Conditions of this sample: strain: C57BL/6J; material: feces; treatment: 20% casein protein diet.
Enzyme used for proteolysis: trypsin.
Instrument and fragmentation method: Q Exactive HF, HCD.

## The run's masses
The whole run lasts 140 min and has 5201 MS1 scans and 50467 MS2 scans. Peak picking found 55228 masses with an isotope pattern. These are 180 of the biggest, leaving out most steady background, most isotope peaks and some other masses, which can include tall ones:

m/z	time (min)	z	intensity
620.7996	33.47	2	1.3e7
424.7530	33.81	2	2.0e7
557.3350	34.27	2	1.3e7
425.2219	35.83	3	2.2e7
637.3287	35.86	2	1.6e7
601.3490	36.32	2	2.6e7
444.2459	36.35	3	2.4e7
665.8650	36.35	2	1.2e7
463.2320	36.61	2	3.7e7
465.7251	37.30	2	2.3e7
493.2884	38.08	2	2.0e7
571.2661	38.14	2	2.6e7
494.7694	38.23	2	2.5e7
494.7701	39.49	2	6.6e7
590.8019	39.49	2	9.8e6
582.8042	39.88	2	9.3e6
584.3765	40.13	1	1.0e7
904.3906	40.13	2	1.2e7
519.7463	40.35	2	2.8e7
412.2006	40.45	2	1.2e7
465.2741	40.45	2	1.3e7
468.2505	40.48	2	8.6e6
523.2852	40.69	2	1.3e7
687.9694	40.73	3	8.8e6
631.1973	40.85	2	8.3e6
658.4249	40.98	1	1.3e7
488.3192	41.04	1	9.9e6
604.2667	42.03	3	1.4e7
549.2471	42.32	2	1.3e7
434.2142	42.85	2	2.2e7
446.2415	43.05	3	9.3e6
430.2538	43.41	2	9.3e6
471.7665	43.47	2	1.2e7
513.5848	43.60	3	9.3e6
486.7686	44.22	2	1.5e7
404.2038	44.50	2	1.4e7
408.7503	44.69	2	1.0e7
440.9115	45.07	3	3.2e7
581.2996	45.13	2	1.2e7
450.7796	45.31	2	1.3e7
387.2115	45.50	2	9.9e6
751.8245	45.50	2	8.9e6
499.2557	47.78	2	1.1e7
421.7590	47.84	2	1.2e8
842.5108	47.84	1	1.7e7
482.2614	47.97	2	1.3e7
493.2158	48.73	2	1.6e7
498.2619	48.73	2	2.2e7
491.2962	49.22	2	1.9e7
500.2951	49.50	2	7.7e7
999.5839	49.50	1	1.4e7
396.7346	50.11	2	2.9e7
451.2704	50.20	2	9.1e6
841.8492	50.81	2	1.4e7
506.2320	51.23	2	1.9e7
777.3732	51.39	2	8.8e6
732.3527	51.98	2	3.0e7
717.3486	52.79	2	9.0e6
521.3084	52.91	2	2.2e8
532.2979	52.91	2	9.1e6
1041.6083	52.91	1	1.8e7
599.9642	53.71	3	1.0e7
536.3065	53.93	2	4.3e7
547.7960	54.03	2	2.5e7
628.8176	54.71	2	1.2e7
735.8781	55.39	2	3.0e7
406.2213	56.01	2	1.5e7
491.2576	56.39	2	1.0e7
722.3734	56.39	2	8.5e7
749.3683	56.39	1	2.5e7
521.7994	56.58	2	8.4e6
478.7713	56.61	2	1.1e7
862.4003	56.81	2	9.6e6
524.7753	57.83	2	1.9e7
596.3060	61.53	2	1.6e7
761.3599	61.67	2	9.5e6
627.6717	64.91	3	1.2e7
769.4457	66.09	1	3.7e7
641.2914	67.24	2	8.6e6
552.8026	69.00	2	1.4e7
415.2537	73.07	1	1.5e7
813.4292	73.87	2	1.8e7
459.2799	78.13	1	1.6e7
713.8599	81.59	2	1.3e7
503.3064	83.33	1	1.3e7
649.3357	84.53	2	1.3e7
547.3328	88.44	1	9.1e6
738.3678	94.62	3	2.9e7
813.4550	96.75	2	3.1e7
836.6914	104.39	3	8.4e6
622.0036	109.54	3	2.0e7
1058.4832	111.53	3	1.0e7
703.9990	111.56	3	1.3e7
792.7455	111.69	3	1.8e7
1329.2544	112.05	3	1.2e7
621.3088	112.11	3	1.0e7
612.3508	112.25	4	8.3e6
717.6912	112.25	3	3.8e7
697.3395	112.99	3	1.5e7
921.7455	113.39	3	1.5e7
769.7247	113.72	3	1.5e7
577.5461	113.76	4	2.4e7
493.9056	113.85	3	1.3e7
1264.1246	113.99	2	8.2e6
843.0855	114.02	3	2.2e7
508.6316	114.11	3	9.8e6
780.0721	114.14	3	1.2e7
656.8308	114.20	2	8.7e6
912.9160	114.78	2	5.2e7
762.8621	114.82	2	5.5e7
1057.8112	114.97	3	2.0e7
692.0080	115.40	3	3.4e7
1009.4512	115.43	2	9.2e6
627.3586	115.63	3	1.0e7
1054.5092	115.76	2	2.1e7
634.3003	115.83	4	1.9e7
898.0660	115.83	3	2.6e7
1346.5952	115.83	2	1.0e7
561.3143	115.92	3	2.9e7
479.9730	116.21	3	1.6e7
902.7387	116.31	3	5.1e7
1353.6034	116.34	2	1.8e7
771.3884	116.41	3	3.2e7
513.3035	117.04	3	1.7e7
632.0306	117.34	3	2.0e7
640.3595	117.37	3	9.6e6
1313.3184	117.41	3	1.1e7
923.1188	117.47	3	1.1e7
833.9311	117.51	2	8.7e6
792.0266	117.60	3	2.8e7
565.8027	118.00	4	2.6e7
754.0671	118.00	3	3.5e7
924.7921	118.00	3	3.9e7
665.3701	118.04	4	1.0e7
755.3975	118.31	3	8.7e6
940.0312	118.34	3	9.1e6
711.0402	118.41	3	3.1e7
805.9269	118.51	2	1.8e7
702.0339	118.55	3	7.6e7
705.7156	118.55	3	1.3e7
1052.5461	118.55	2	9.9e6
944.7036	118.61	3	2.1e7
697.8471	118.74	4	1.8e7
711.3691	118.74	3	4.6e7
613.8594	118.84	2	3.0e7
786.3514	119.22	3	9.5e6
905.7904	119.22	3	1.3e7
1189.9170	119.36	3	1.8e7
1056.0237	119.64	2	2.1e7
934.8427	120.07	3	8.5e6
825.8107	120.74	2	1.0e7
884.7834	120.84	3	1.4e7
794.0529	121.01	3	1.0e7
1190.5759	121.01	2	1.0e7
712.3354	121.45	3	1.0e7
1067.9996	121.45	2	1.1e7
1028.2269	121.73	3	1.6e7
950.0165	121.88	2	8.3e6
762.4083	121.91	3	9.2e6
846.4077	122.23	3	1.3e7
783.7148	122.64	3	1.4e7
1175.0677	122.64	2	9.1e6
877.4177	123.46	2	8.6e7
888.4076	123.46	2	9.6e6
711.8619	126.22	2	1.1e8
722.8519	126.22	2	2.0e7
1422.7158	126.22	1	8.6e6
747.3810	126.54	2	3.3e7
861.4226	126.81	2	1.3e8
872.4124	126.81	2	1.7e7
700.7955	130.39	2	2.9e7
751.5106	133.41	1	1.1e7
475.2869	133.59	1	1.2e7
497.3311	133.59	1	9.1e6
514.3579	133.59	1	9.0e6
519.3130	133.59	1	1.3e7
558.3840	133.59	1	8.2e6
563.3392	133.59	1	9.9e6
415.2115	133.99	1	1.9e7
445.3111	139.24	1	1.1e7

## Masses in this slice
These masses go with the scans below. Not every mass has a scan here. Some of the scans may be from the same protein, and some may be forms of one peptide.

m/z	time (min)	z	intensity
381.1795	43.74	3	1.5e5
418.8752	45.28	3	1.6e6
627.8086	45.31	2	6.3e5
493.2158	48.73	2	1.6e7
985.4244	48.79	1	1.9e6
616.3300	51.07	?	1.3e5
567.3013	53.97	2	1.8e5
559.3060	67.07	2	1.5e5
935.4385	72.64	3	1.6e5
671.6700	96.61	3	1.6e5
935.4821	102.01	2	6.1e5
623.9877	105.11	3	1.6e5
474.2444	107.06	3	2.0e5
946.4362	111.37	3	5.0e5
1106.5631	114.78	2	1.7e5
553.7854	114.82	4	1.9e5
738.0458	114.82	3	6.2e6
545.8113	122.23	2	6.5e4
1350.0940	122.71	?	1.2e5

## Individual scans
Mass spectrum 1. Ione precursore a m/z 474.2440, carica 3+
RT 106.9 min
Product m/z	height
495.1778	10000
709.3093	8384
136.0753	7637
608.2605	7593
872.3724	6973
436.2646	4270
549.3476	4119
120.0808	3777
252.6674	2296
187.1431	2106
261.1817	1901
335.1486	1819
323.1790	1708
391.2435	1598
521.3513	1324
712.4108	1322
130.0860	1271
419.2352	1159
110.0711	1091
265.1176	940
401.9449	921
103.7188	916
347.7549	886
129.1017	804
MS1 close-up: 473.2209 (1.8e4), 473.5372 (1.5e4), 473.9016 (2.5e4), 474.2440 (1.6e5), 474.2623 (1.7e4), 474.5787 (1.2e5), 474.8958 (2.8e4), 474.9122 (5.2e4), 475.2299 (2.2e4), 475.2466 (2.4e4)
Assignments: 110.0711 is Imm-H; 136.0753 is Imm-Y; 265.1176 is int YT; 323.1790 is b3; 335.1486 is y2; 419.2352 is b4-NH3; 436.2646 is b4; 495.1778 is y3; 521.3513 is a5; 549.3476 is b5; 608.2605 is y4; 709.3093 is y5; 712.4108 is b6; 872.3724 is y6
Hits: {"KGHLLYTLC[Carbamidomethyl]C[Carbamidomethyl]R": "possible", "KGHLIYTLC[Carbamidomethyl]C[Carbamidomethyl]R": "possible"}

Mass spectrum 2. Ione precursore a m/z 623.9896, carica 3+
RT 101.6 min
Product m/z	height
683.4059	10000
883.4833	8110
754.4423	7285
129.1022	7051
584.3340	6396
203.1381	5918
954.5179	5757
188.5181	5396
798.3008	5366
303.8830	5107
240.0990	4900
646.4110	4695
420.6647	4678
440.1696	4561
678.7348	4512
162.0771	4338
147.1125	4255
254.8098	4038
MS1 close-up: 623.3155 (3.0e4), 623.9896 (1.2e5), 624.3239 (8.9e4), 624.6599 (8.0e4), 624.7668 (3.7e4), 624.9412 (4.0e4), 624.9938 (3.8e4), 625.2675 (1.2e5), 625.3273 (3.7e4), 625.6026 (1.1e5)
Assignments: 203.1381 is y2; 584.3340 is b6; 683.4059 is b7; 754.4423 is b8; 883.4833 is b9; 954.5179 is b10
Hits: {"AKLEAAVAEAEQQGEAALA": "probable"}

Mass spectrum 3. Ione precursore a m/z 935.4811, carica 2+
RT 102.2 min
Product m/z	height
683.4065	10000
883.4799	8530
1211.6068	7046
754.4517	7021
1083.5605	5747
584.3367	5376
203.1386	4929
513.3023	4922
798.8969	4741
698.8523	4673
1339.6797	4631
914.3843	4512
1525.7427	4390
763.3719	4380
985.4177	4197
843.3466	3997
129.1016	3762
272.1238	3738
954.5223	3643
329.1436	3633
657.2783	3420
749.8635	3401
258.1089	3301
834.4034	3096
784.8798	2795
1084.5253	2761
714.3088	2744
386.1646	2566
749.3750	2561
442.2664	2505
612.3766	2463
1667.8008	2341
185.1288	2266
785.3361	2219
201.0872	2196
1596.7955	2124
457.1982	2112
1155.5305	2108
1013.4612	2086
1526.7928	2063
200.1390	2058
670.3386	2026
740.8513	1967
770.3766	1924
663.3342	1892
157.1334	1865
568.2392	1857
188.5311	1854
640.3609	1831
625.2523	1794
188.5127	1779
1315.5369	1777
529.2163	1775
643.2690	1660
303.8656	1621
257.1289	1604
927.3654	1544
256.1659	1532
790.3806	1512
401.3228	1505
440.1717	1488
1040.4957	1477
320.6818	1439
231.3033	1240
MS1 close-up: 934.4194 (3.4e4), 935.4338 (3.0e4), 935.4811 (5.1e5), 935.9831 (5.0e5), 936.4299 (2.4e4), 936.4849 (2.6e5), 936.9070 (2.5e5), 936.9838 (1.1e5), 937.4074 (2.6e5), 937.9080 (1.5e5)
Same neutral mass as scan 2, in a different charge state. Recurring here: scan 2's b6, b7, b8, b9, b10 and y2.
Assignments: 185.1288 is y2-H2O; 200.1390 is b2; 201.0872 is int EA; 203.1386 is y2; 256.1659 is y3-H2O; 258.1089 is int EQ; 272.1238 is int EAA; 329.1436 is int AEQ; 386.1646 is int EQQ; 442.2664 is b4; 513.3023 is b5; 584.3367 is b6; 670.3386 is b13^2; 683.4065 is b7; 698.8523 is b14^2; 754.4517 is b8; 763.3719 is b15^2; 770.3766 is y8-NH3; 790.3806 is b16-NH3^2; 798.8969 is b16^2; 834.4034 is b17^2; 883.4799 is b9; 954.5223 is b10; 1083.5605 is b11; 1211.6068 is b12; 1339.6797 is b13; 1525.7427 is b15; 1596.7955 is b16; 1667.8008 is b17
Hits: {"AKLEAAVAEAEQQGEAALA": "confident"}

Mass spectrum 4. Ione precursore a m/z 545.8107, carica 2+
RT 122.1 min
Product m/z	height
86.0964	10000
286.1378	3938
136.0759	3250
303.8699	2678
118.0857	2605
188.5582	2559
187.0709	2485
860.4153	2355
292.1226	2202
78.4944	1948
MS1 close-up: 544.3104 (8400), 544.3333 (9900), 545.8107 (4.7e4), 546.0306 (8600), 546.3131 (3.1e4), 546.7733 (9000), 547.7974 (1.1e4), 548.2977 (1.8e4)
Assignments: 86.0964 is Imm-L/I; 118.0857 is y1; 136.0759 is Imm-Y; 187.0709 is b2; 286.1378 is b3
Hits: {"DAVAVIQYLV": "possible"}

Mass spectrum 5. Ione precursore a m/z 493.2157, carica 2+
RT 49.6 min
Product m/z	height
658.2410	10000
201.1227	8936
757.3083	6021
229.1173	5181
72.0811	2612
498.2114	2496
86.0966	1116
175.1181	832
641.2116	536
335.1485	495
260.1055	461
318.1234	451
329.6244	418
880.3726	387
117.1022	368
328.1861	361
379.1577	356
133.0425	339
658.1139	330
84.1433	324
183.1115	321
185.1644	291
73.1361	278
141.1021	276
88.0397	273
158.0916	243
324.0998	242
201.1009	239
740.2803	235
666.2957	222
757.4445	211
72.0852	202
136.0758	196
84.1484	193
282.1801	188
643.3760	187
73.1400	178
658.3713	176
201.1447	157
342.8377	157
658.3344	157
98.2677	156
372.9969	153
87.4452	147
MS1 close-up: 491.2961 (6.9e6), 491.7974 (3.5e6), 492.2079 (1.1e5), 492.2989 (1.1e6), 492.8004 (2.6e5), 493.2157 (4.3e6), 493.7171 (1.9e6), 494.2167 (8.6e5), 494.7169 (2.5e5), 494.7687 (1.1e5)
Assignments: 72.0811 is Imm-V; 86.0966 is Imm-L/I; 88.0397 is a1; 133.0425 is Imm-C(cam); 136.0758 is Imm-Y; 158.0916 is y1-NH3; 175.1181 is y1; 201.1227 is a2; 229.1173 is b2; 260.1055 is int VC[Carbamidomethyl]; 318.1234 is y2-NH3; 324.0998 is int C[Carbamidomethyl]Y; 328.1861 is b3; 329.6244 is y4^2; 335.1485 is y2; 379.1577 is y5^2; 498.2114 is y3; 641.2116 is y4-NH3; 658.2410 is y4; 740.2803 is y5-NH3; 757.3083 is y5
Hits: {"DLVC[Carbamidomethyl]YC[Carbamidomethyl]R": "probable"}

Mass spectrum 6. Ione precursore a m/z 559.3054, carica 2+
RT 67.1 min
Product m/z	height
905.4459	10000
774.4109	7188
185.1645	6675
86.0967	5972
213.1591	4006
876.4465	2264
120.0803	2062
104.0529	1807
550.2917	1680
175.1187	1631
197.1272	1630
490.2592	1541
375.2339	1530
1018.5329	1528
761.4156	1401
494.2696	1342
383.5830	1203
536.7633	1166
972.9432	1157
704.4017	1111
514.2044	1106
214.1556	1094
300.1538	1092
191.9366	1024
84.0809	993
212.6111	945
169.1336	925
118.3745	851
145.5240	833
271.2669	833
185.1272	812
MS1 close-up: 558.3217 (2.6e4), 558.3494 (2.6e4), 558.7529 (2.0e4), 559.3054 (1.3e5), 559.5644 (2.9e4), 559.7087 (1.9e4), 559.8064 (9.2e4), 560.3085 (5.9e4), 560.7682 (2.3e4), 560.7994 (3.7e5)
Assignments: 86.0967 is Imm-L/I; 104.0529 is Imm-M; 175.1187 is y1; 185.1645 is a2; 213.1591 is b2; 375.2339 is y3; 490.2592 is y4; 550.2917 is precursor-H2O^2; 774.4109 is y7; 905.4459 is y8; 1018.5329 is y9
Hits: {"VLMGNIDLSR": "confident"}

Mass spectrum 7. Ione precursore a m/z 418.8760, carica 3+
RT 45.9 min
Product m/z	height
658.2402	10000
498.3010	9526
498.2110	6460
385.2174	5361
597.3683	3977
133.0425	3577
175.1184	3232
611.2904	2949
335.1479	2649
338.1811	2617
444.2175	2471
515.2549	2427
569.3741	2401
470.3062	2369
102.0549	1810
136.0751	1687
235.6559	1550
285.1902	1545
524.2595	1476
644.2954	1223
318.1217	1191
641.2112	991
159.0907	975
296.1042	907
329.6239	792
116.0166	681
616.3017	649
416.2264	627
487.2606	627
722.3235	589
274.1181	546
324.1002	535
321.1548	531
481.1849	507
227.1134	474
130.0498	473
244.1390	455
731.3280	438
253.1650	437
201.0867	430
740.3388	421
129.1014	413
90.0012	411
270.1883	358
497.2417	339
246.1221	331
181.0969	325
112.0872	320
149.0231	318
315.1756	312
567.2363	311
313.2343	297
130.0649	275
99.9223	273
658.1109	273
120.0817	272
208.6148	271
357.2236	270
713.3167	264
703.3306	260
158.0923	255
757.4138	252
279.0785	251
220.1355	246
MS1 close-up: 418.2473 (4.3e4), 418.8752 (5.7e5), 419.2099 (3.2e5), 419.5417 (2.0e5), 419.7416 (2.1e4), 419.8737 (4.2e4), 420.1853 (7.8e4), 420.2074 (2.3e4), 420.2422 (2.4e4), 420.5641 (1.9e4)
Relative to scan 5, this peptide measures about 269.19 Da heavier. Recurring here: scan 5's y1, y2, y3, y4 and y4^2. Shifted by that mass: scan 5's b2 to 498.3010 (b4 here), b3 to 597.3683 (b5 here).
Assignments: 112.0872 is Imm-R-NH3; 133.0425 is Imm-C(cam); 136.0751 is Imm-Y; 158.0923 is y1-NH3; 175.1184 is y1; 253.1650 is b2-NH3; 270.1883 is b2; 296.1042 is int C[Carbamidomethyl]Y-CO; 318.1217 is y2-NH3; 324.1002 is int C[Carbamidomethyl]Y; 329.6239 is y4^2; 335.1479 is y2; 357.2236 is a3; 385.2174 is b3; 470.3062 is a4; 481.1849 is y3-NH3; 498.2110 is y3; 498.3010 is b4; 569.3741 is a5; 597.3683 is b5; 641.2112 is y4-NH3; 658.2402 is y4
Hits: {"LRDLVC[Carbamidomethyl]YC[Carbamidomethyl]R": "confident"}

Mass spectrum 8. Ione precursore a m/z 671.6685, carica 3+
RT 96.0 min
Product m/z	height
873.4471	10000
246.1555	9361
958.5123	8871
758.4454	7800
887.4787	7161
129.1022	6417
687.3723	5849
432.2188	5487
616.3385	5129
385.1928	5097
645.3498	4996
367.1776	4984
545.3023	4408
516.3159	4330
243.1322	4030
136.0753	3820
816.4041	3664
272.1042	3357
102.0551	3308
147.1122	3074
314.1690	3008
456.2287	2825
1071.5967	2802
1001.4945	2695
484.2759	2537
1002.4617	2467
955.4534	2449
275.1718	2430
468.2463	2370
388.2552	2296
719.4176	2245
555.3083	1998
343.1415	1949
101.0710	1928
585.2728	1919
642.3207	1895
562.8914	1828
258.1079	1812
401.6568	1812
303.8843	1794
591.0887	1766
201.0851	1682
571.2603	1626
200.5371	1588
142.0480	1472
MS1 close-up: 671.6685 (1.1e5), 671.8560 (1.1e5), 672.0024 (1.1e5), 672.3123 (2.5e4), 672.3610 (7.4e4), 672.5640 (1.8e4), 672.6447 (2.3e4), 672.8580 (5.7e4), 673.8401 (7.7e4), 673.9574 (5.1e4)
Assignments: 101.0710 is Imm-Q; 102.0551 is Imm-E; 243.1322 is b2; 246.1555 is y2; 258.1079 is int GEA; 314.1690 is b3; 432.2188 is y4; 484.2759 is b5; 545.3023 is y5; 555.3083 is b6; 616.3385 is y6; 687.3723 is y7; 873.4471 is y9; 1001.4945 is y10
Hits: {"LEAAVAEAEQQGEAALADAR": "confident"}

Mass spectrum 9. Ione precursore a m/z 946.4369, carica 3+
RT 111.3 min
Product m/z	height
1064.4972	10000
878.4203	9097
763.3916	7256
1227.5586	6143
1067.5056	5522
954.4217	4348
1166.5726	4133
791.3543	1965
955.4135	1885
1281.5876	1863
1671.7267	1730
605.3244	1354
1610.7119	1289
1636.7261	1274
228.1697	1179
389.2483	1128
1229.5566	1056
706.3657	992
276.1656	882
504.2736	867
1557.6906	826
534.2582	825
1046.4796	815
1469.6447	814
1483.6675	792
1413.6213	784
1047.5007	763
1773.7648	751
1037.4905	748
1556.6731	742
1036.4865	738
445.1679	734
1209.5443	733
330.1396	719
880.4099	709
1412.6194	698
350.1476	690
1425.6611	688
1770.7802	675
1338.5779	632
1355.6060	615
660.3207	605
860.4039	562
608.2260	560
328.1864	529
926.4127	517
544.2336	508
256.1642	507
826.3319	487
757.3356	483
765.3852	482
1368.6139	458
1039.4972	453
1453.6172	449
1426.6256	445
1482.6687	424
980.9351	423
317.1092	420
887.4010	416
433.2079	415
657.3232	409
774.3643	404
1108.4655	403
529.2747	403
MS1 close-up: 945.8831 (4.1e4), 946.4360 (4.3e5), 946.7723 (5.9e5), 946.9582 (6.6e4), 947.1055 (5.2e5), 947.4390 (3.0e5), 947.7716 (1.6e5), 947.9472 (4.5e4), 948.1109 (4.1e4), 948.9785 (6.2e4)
Assignments: 276.1656 is y2; 317.1092 is int DSGG; 328.1864 is int LVD; 330.1396 is int SGGQ; 350.1476 is int YW; 389.2483 is y3; 504.2736 is y4; 534.2582 is b9^2; 605.3244 is y5; 660.3207 is b6; 706.3657 is y6; 763.3916 is y7; 791.3543 is b7; 860.4039 is y8-H2O; 878.4203 is y8; 887.4010 is b16^2; 954.4217 is b8; 1046.4796 is y9-H2O; 1064.4972 is y9; 1067.5056 is b9; 1108.4655 is b20-NH3^2; 1166.5726 is b10; 1209.5443 is y10-H2O; 1227.5586 is y10; 1281.5876 is b11; 1338.5779 is y11-NH3; 1355.6060 is y11; 1368.6139 is b12; 1412.6194 is y12; 1413.6213 is y12 M+1; 1425.6611 is b13; 1469.6447 is y13; 1482.6687 is b14; 1556.6731 is y14; 1610.7119 is b15; 1671.7267 is y15; 1770.7802 is y16; 1773.7648 is b16
Hits: {"KLSSDEMYLVDSGGQYWDGTTDITR": "confident"}

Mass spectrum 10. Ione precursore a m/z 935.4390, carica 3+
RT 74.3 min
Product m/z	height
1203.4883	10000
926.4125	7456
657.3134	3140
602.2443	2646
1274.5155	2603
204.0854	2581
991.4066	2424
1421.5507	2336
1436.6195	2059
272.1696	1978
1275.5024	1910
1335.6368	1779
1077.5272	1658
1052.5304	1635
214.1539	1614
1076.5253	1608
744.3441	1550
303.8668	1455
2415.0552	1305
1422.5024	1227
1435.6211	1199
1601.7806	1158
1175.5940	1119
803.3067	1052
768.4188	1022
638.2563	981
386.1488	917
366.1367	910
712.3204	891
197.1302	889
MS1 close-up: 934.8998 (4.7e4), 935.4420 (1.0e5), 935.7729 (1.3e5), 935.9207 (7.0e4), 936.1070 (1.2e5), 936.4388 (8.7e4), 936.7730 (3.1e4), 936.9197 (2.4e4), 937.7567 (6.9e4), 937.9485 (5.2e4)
Assignments: 214.1539 is a2; 272.1696 is y2; 386.1488 is int PC[Carbamidomethyl]Q; 602.2443 is y10^2; 657.3134 is y5; 744.3441 is y6; 768.4188 is b8; 991.4066 is y8; 1052.5304 is b12-H2O; 1203.4883 is y10; 1274.5155 is y11; 1421.5507 is y12
Hits: {"QIVSGPSVTGGSITVM[Oxidation]APDSC[Carbamidomethyl]SPC[Carbamidomethyl]QPR": "probable"}

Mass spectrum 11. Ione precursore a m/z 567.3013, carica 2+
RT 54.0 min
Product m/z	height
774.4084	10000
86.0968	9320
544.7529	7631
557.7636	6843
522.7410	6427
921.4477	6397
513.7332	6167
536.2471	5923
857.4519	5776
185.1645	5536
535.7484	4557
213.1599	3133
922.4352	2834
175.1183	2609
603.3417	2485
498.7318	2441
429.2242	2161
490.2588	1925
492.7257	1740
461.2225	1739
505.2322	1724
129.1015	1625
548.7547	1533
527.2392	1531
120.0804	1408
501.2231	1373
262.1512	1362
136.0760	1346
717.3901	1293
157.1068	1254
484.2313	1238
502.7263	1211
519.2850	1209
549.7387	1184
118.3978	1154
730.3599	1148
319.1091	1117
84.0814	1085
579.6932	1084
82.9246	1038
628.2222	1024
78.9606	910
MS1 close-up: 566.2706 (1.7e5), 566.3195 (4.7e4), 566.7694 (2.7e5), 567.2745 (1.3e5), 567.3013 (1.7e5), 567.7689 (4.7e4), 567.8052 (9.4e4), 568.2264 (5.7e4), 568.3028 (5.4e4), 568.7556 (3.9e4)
Relative to scan 6, the neutral mass is about 15.99 Da heavier. Recurring here: scan 6's b2, y1, y4 and y7. Moved by the same mass: that scan's y8 to 921.4477.
Assignments: 86.0968 is Imm-L/I; 157.1068 is y1-H2O; 175.1183 is y1; 185.1645 is a2; 213.1599 is b2; 262.1512 is y2; 319.1091 is int M[Oxidation]GN; 429.2242 is y8-CH4SO^2; 461.2225 is y8^2; 490.2588 is y4; 603.3417 is y5; 717.3901 is y6; 774.4084 is y7; 921.4477 is y8
Hits: {"VLM[Oxidation]GNIDLSR": "confident"}

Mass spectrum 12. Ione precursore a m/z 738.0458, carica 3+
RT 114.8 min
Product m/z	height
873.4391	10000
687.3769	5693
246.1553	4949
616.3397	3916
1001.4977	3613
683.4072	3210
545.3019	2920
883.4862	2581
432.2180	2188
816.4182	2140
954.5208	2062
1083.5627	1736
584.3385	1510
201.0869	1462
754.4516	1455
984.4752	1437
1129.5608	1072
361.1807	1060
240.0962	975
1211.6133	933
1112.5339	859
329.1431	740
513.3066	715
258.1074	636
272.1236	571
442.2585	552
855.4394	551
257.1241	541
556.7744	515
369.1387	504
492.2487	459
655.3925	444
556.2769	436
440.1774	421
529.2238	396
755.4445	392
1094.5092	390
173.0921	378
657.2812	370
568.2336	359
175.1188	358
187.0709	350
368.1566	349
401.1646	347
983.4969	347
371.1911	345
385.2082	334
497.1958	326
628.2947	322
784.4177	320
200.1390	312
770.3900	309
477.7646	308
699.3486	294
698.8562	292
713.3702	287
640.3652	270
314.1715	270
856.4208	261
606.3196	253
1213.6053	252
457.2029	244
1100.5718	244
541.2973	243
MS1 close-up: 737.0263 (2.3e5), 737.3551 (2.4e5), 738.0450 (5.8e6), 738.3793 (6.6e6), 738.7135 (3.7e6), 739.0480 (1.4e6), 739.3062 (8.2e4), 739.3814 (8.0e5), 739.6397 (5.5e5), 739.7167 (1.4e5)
Relative to scan 8, the neutral mass is about 199.13 Da heavier. Recurring here: scan 8's y2, y4, y5, y6, y7, y9 and y10. Moved by the same mass: that scan's b3 to 513.3066 (b5 here), b5 to 683.4072 (b7 here), b6 to 754.4516 (b8 here).
Assignments: 173.0921 is int EA-CO; 175.1188 is y1; 187.0709 is int GE; 200.1390 is b2; 201.0869 is int EA; 240.0962 is int EQ-H2O; 246.1553 is y2; 257.1241 is int QQ; 258.1074 is int EQ; 272.1236 is int EAA; 314.1715 is int LEA; 329.1431 is int AEQ; 361.1807 is y3; 371.1911 is int EAAV; 385.2082 is int LEAA; 401.1646 is int AEAE; 432.2180 is y4; 457.2029 is int AEQQ; 477.7646 is b10^2; 492.2487 is y10-H2O^2; 513.3066 is b5; 545.3019 is y5; 556.2769 is y11-H2O^2; 556.7744 is y11-NH3^2; 584.3385 is b6; 606.3196 is b12^2; 616.3397 is y6; 683.4072 is b7; 687.3769 is y7; 698.8562 is b14^2; 754.4516 is b8; 816.4182 is y8; 856.4208 is y9-NH3; 873.4391 is y9; 883.4862 is b9; 954.5208 is b10; 983.4969 is y10-H2O; 984.4752 is y10-NH3; 1001.4977 is y10; 1083.5627 is b11; 1112.5339 is y11-NH3; 1129.5608 is y11; 1211.6133 is b12
Hits: {"AKLEAAVAEAEQQGEAALADAR": "confident"}

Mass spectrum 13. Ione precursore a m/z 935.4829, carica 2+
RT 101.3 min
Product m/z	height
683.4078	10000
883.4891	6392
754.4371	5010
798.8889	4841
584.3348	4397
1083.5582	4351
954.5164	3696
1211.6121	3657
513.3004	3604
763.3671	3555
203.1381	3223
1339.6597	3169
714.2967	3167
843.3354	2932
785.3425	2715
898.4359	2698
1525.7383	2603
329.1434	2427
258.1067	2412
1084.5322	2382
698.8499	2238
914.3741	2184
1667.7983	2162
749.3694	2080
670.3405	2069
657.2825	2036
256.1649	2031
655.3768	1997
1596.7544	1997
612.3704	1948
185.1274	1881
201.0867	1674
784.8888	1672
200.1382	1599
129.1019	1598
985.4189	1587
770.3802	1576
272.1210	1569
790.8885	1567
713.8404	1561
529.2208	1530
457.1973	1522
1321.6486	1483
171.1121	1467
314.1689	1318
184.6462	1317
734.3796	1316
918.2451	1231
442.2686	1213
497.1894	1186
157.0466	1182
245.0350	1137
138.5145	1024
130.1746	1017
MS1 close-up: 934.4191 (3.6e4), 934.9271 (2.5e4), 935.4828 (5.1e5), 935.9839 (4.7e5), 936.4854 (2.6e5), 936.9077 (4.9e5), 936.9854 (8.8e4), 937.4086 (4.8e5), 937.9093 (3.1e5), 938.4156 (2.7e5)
Same precursor as scan 3. The peaks in common include that scan's b13, b13^2, b14^2, b15, b15^2, b16^2, b17 and y2.
Assignments: 171.1121 is int AV; 185.1274 is y2-H2O; 200.1382 is b2; 201.0867 is int EA; 203.1381 is y2; 256.1649 is y3-H2O; 258.1067 is int EQ; 272.1210 is int EAA; 314.1689 is int LEA; 329.1434 is int AEQ; 442.2686 is b4; 457.1973 is int AEQQ; 513.3004 is b5; 584.3348 is b6; 670.3405 is b13^2; 683.4078 is b7; 698.8499 is b14^2; 754.4371 is b8; 763.3671 is b15^2; 798.8889 is b16^2; 883.4891 is b9; 898.4359 is y9-H2O; 954.5164 is b10; 1083.5582 is b11; 1211.6121 is b12; 1321.6486 is b13-H2O; 1339.6597 is b13; 1525.7383 is b15; 1596.7544 is b16; 1667.7983 is b17
Hits: {"AKLEAAVAEAEQQGEAALA": "confident"}

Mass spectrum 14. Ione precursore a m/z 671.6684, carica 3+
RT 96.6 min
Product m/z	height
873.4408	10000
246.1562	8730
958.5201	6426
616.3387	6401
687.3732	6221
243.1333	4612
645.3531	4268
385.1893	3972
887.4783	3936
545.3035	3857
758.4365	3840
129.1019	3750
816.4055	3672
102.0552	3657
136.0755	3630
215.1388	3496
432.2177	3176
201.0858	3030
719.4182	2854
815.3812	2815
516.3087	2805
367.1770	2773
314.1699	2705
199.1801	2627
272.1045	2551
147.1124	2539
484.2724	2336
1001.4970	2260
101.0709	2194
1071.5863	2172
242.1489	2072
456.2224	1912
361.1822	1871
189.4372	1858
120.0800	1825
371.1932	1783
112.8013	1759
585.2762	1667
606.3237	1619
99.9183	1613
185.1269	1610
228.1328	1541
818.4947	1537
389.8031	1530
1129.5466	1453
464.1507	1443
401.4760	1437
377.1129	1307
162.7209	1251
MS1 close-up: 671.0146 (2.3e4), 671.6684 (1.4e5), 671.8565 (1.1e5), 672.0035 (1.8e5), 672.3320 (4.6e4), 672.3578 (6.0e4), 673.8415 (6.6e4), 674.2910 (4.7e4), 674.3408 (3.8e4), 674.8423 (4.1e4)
Same precursor as scan 8. The peaks in common include that scan's b5, y2, y4, y5, y6, y7, y9 and y10.
Assignments: 101.0709 is Imm-Q; 102.0552 is Imm-E; 185.1269 is int AL; 201.0858 is int EA; 215.1388 is a2; 242.1489 is int AAV; 243.1333 is b2; 246.1562 is y2; 314.1699 is b3; 361.1822 is y3; 371.1932 is int EAAV; 432.2177 is y4; 484.2724 is b5; 545.3035 is y5; 616.3387 is y6; 687.3732 is y7; 873.4408 is y9; 1001.4970 is y10; 1129.5466 is y11
Hits: {"LEAAVAEAEQQGEAALADAR": "confident"}

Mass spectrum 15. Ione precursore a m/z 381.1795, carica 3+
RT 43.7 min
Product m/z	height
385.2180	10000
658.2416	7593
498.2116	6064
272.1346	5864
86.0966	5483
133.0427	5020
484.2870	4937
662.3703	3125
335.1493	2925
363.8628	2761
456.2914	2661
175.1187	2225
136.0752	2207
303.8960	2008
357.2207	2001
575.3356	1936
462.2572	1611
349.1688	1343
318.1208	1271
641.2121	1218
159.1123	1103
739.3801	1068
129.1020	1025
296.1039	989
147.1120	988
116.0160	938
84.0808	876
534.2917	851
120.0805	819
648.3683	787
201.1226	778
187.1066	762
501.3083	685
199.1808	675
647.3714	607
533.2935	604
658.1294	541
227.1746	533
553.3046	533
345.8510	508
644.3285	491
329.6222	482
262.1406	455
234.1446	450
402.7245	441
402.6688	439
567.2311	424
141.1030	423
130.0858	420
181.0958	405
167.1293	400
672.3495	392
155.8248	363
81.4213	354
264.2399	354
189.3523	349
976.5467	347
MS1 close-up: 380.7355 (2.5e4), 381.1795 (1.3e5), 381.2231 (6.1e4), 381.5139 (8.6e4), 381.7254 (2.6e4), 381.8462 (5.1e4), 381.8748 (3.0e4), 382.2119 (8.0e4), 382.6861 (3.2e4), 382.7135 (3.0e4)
Against scan 7, the neutral mass is about 113.09 Da lighter. The peaks in common include scan 7's y1, y2, y3, y4 and y4^2. Moved by the same mass: that scan's b3 to 272.1346 (b2 here), b4 to 385.2180 (b3 here), b5 to 484.2870 (b4 here).
Assignments: 86.0966 is Imm-L/I; 133.0427 is Imm-C(cam); 136.0752 is Imm-Y; 175.1187 is y1; 272.1346 is b2; 318.1208 is y2-NH3; 329.6222 is y4^2; 335.1493 is y2; 357.2207 is a3; 385.2180 is b3; 456.2914 is a4; 484.2870 is b4; 498.2116 is y3; 641.2121 is y4-NH3; 658.2416 is y4
Hits: {"RDLVC[Carbamidomethyl]YC[Carbamidomethyl]R": "confident"}

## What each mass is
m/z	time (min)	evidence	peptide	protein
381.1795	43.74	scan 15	RDLVC[Carbamidomethyl]YC[Carbamidomethyl]R	Defa1 (or a close relative)
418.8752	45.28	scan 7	LRDLVC[Carbamidomethyl]YC[Carbamidomethyl]R	Defa1 (or a close relative)
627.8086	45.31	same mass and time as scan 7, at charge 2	LRDLVC[Carbamidomethyl]YC[Carbamidomethyl]R	Defa1 (or a close relative)
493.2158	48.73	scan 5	DLVC[Carbamidomethyl]YC[Carbamidomethyl]R	Defa1 (or a close relative)
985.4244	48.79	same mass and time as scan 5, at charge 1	DLVC[Carbamidomethyl]YC[Carbamidomethyl]R	Defa1 (or a close relative)
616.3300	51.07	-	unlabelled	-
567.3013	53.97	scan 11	VLM[Oxidation]GNIDLSR	Xpnpep2
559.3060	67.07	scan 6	VLMGNIDLSR	Xpnpep2
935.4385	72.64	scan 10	QIVSGPSVTGGSITVM[Oxidation]APDSC[Carbamidomethyl]SPC[Carbamidomethyl]QPR	Krt85 (or a close relative), a contaminant
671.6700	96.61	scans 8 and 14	LEAAVAEAEQQGEAALADAR	Krt85 (or a close relative), a contaminant
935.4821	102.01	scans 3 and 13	AKLEAAVAEAEQQGEAALA	Krt85 (or a close relative), a contaminant
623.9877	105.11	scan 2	AKLEAAVAEAEQQGEAALA	Krt85 (or a close relative), a contaminant
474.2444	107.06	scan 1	KGHLLYTLC[Carbamidomethyl]C[Carbamidomethyl]R (I or L uncertain)	Defa1 (or a close relative)
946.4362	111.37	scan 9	KLSSDEMYLVDSGGQYWDGTTDITR	Xpnpep2
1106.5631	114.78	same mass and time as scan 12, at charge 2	AKLEAAVAEAEQQGEAALADAR	Krt85 (or a close relative), a contaminant
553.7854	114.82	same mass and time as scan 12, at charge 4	AKLEAAVAEAEQQGEAALADAR	Krt85 (or a close relative), a contaminant
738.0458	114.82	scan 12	AKLEAAVAEAEQQGEAALADAR	Krt85 (or a close relative), a contaminant
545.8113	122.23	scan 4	DAVAVIQYLV (uncertain)	Xpnpep2, if the peptide is right
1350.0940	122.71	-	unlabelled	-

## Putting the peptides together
- Scans 1, 5, 7 and 15: 4 peptides of Alpha-defensin 1 (Defa1, P11477, Mus musculus). These scans cover residues 59-67 and 83-93 of its 93 residues. Each could also come from a close relative.
- Scans 2, 3, 8, 10, 12, 13 and 14: 4 peptides of Keratin, type II cuticular Hb5 (Krt85, Q9Z2T6, Mus musculus), a common contaminant. These scans cover residues 361-382 and 466-492 of its 507 residues.
- Scans 6, 9 and 11: 2 peptides of Xaa-Pro aminopeptidase 2 (Xpnpep2, B1AVD1, Mus musculus). These scans cover residues 440-464 and 482-491 of its 674 residues. Scan 4 may belong here too.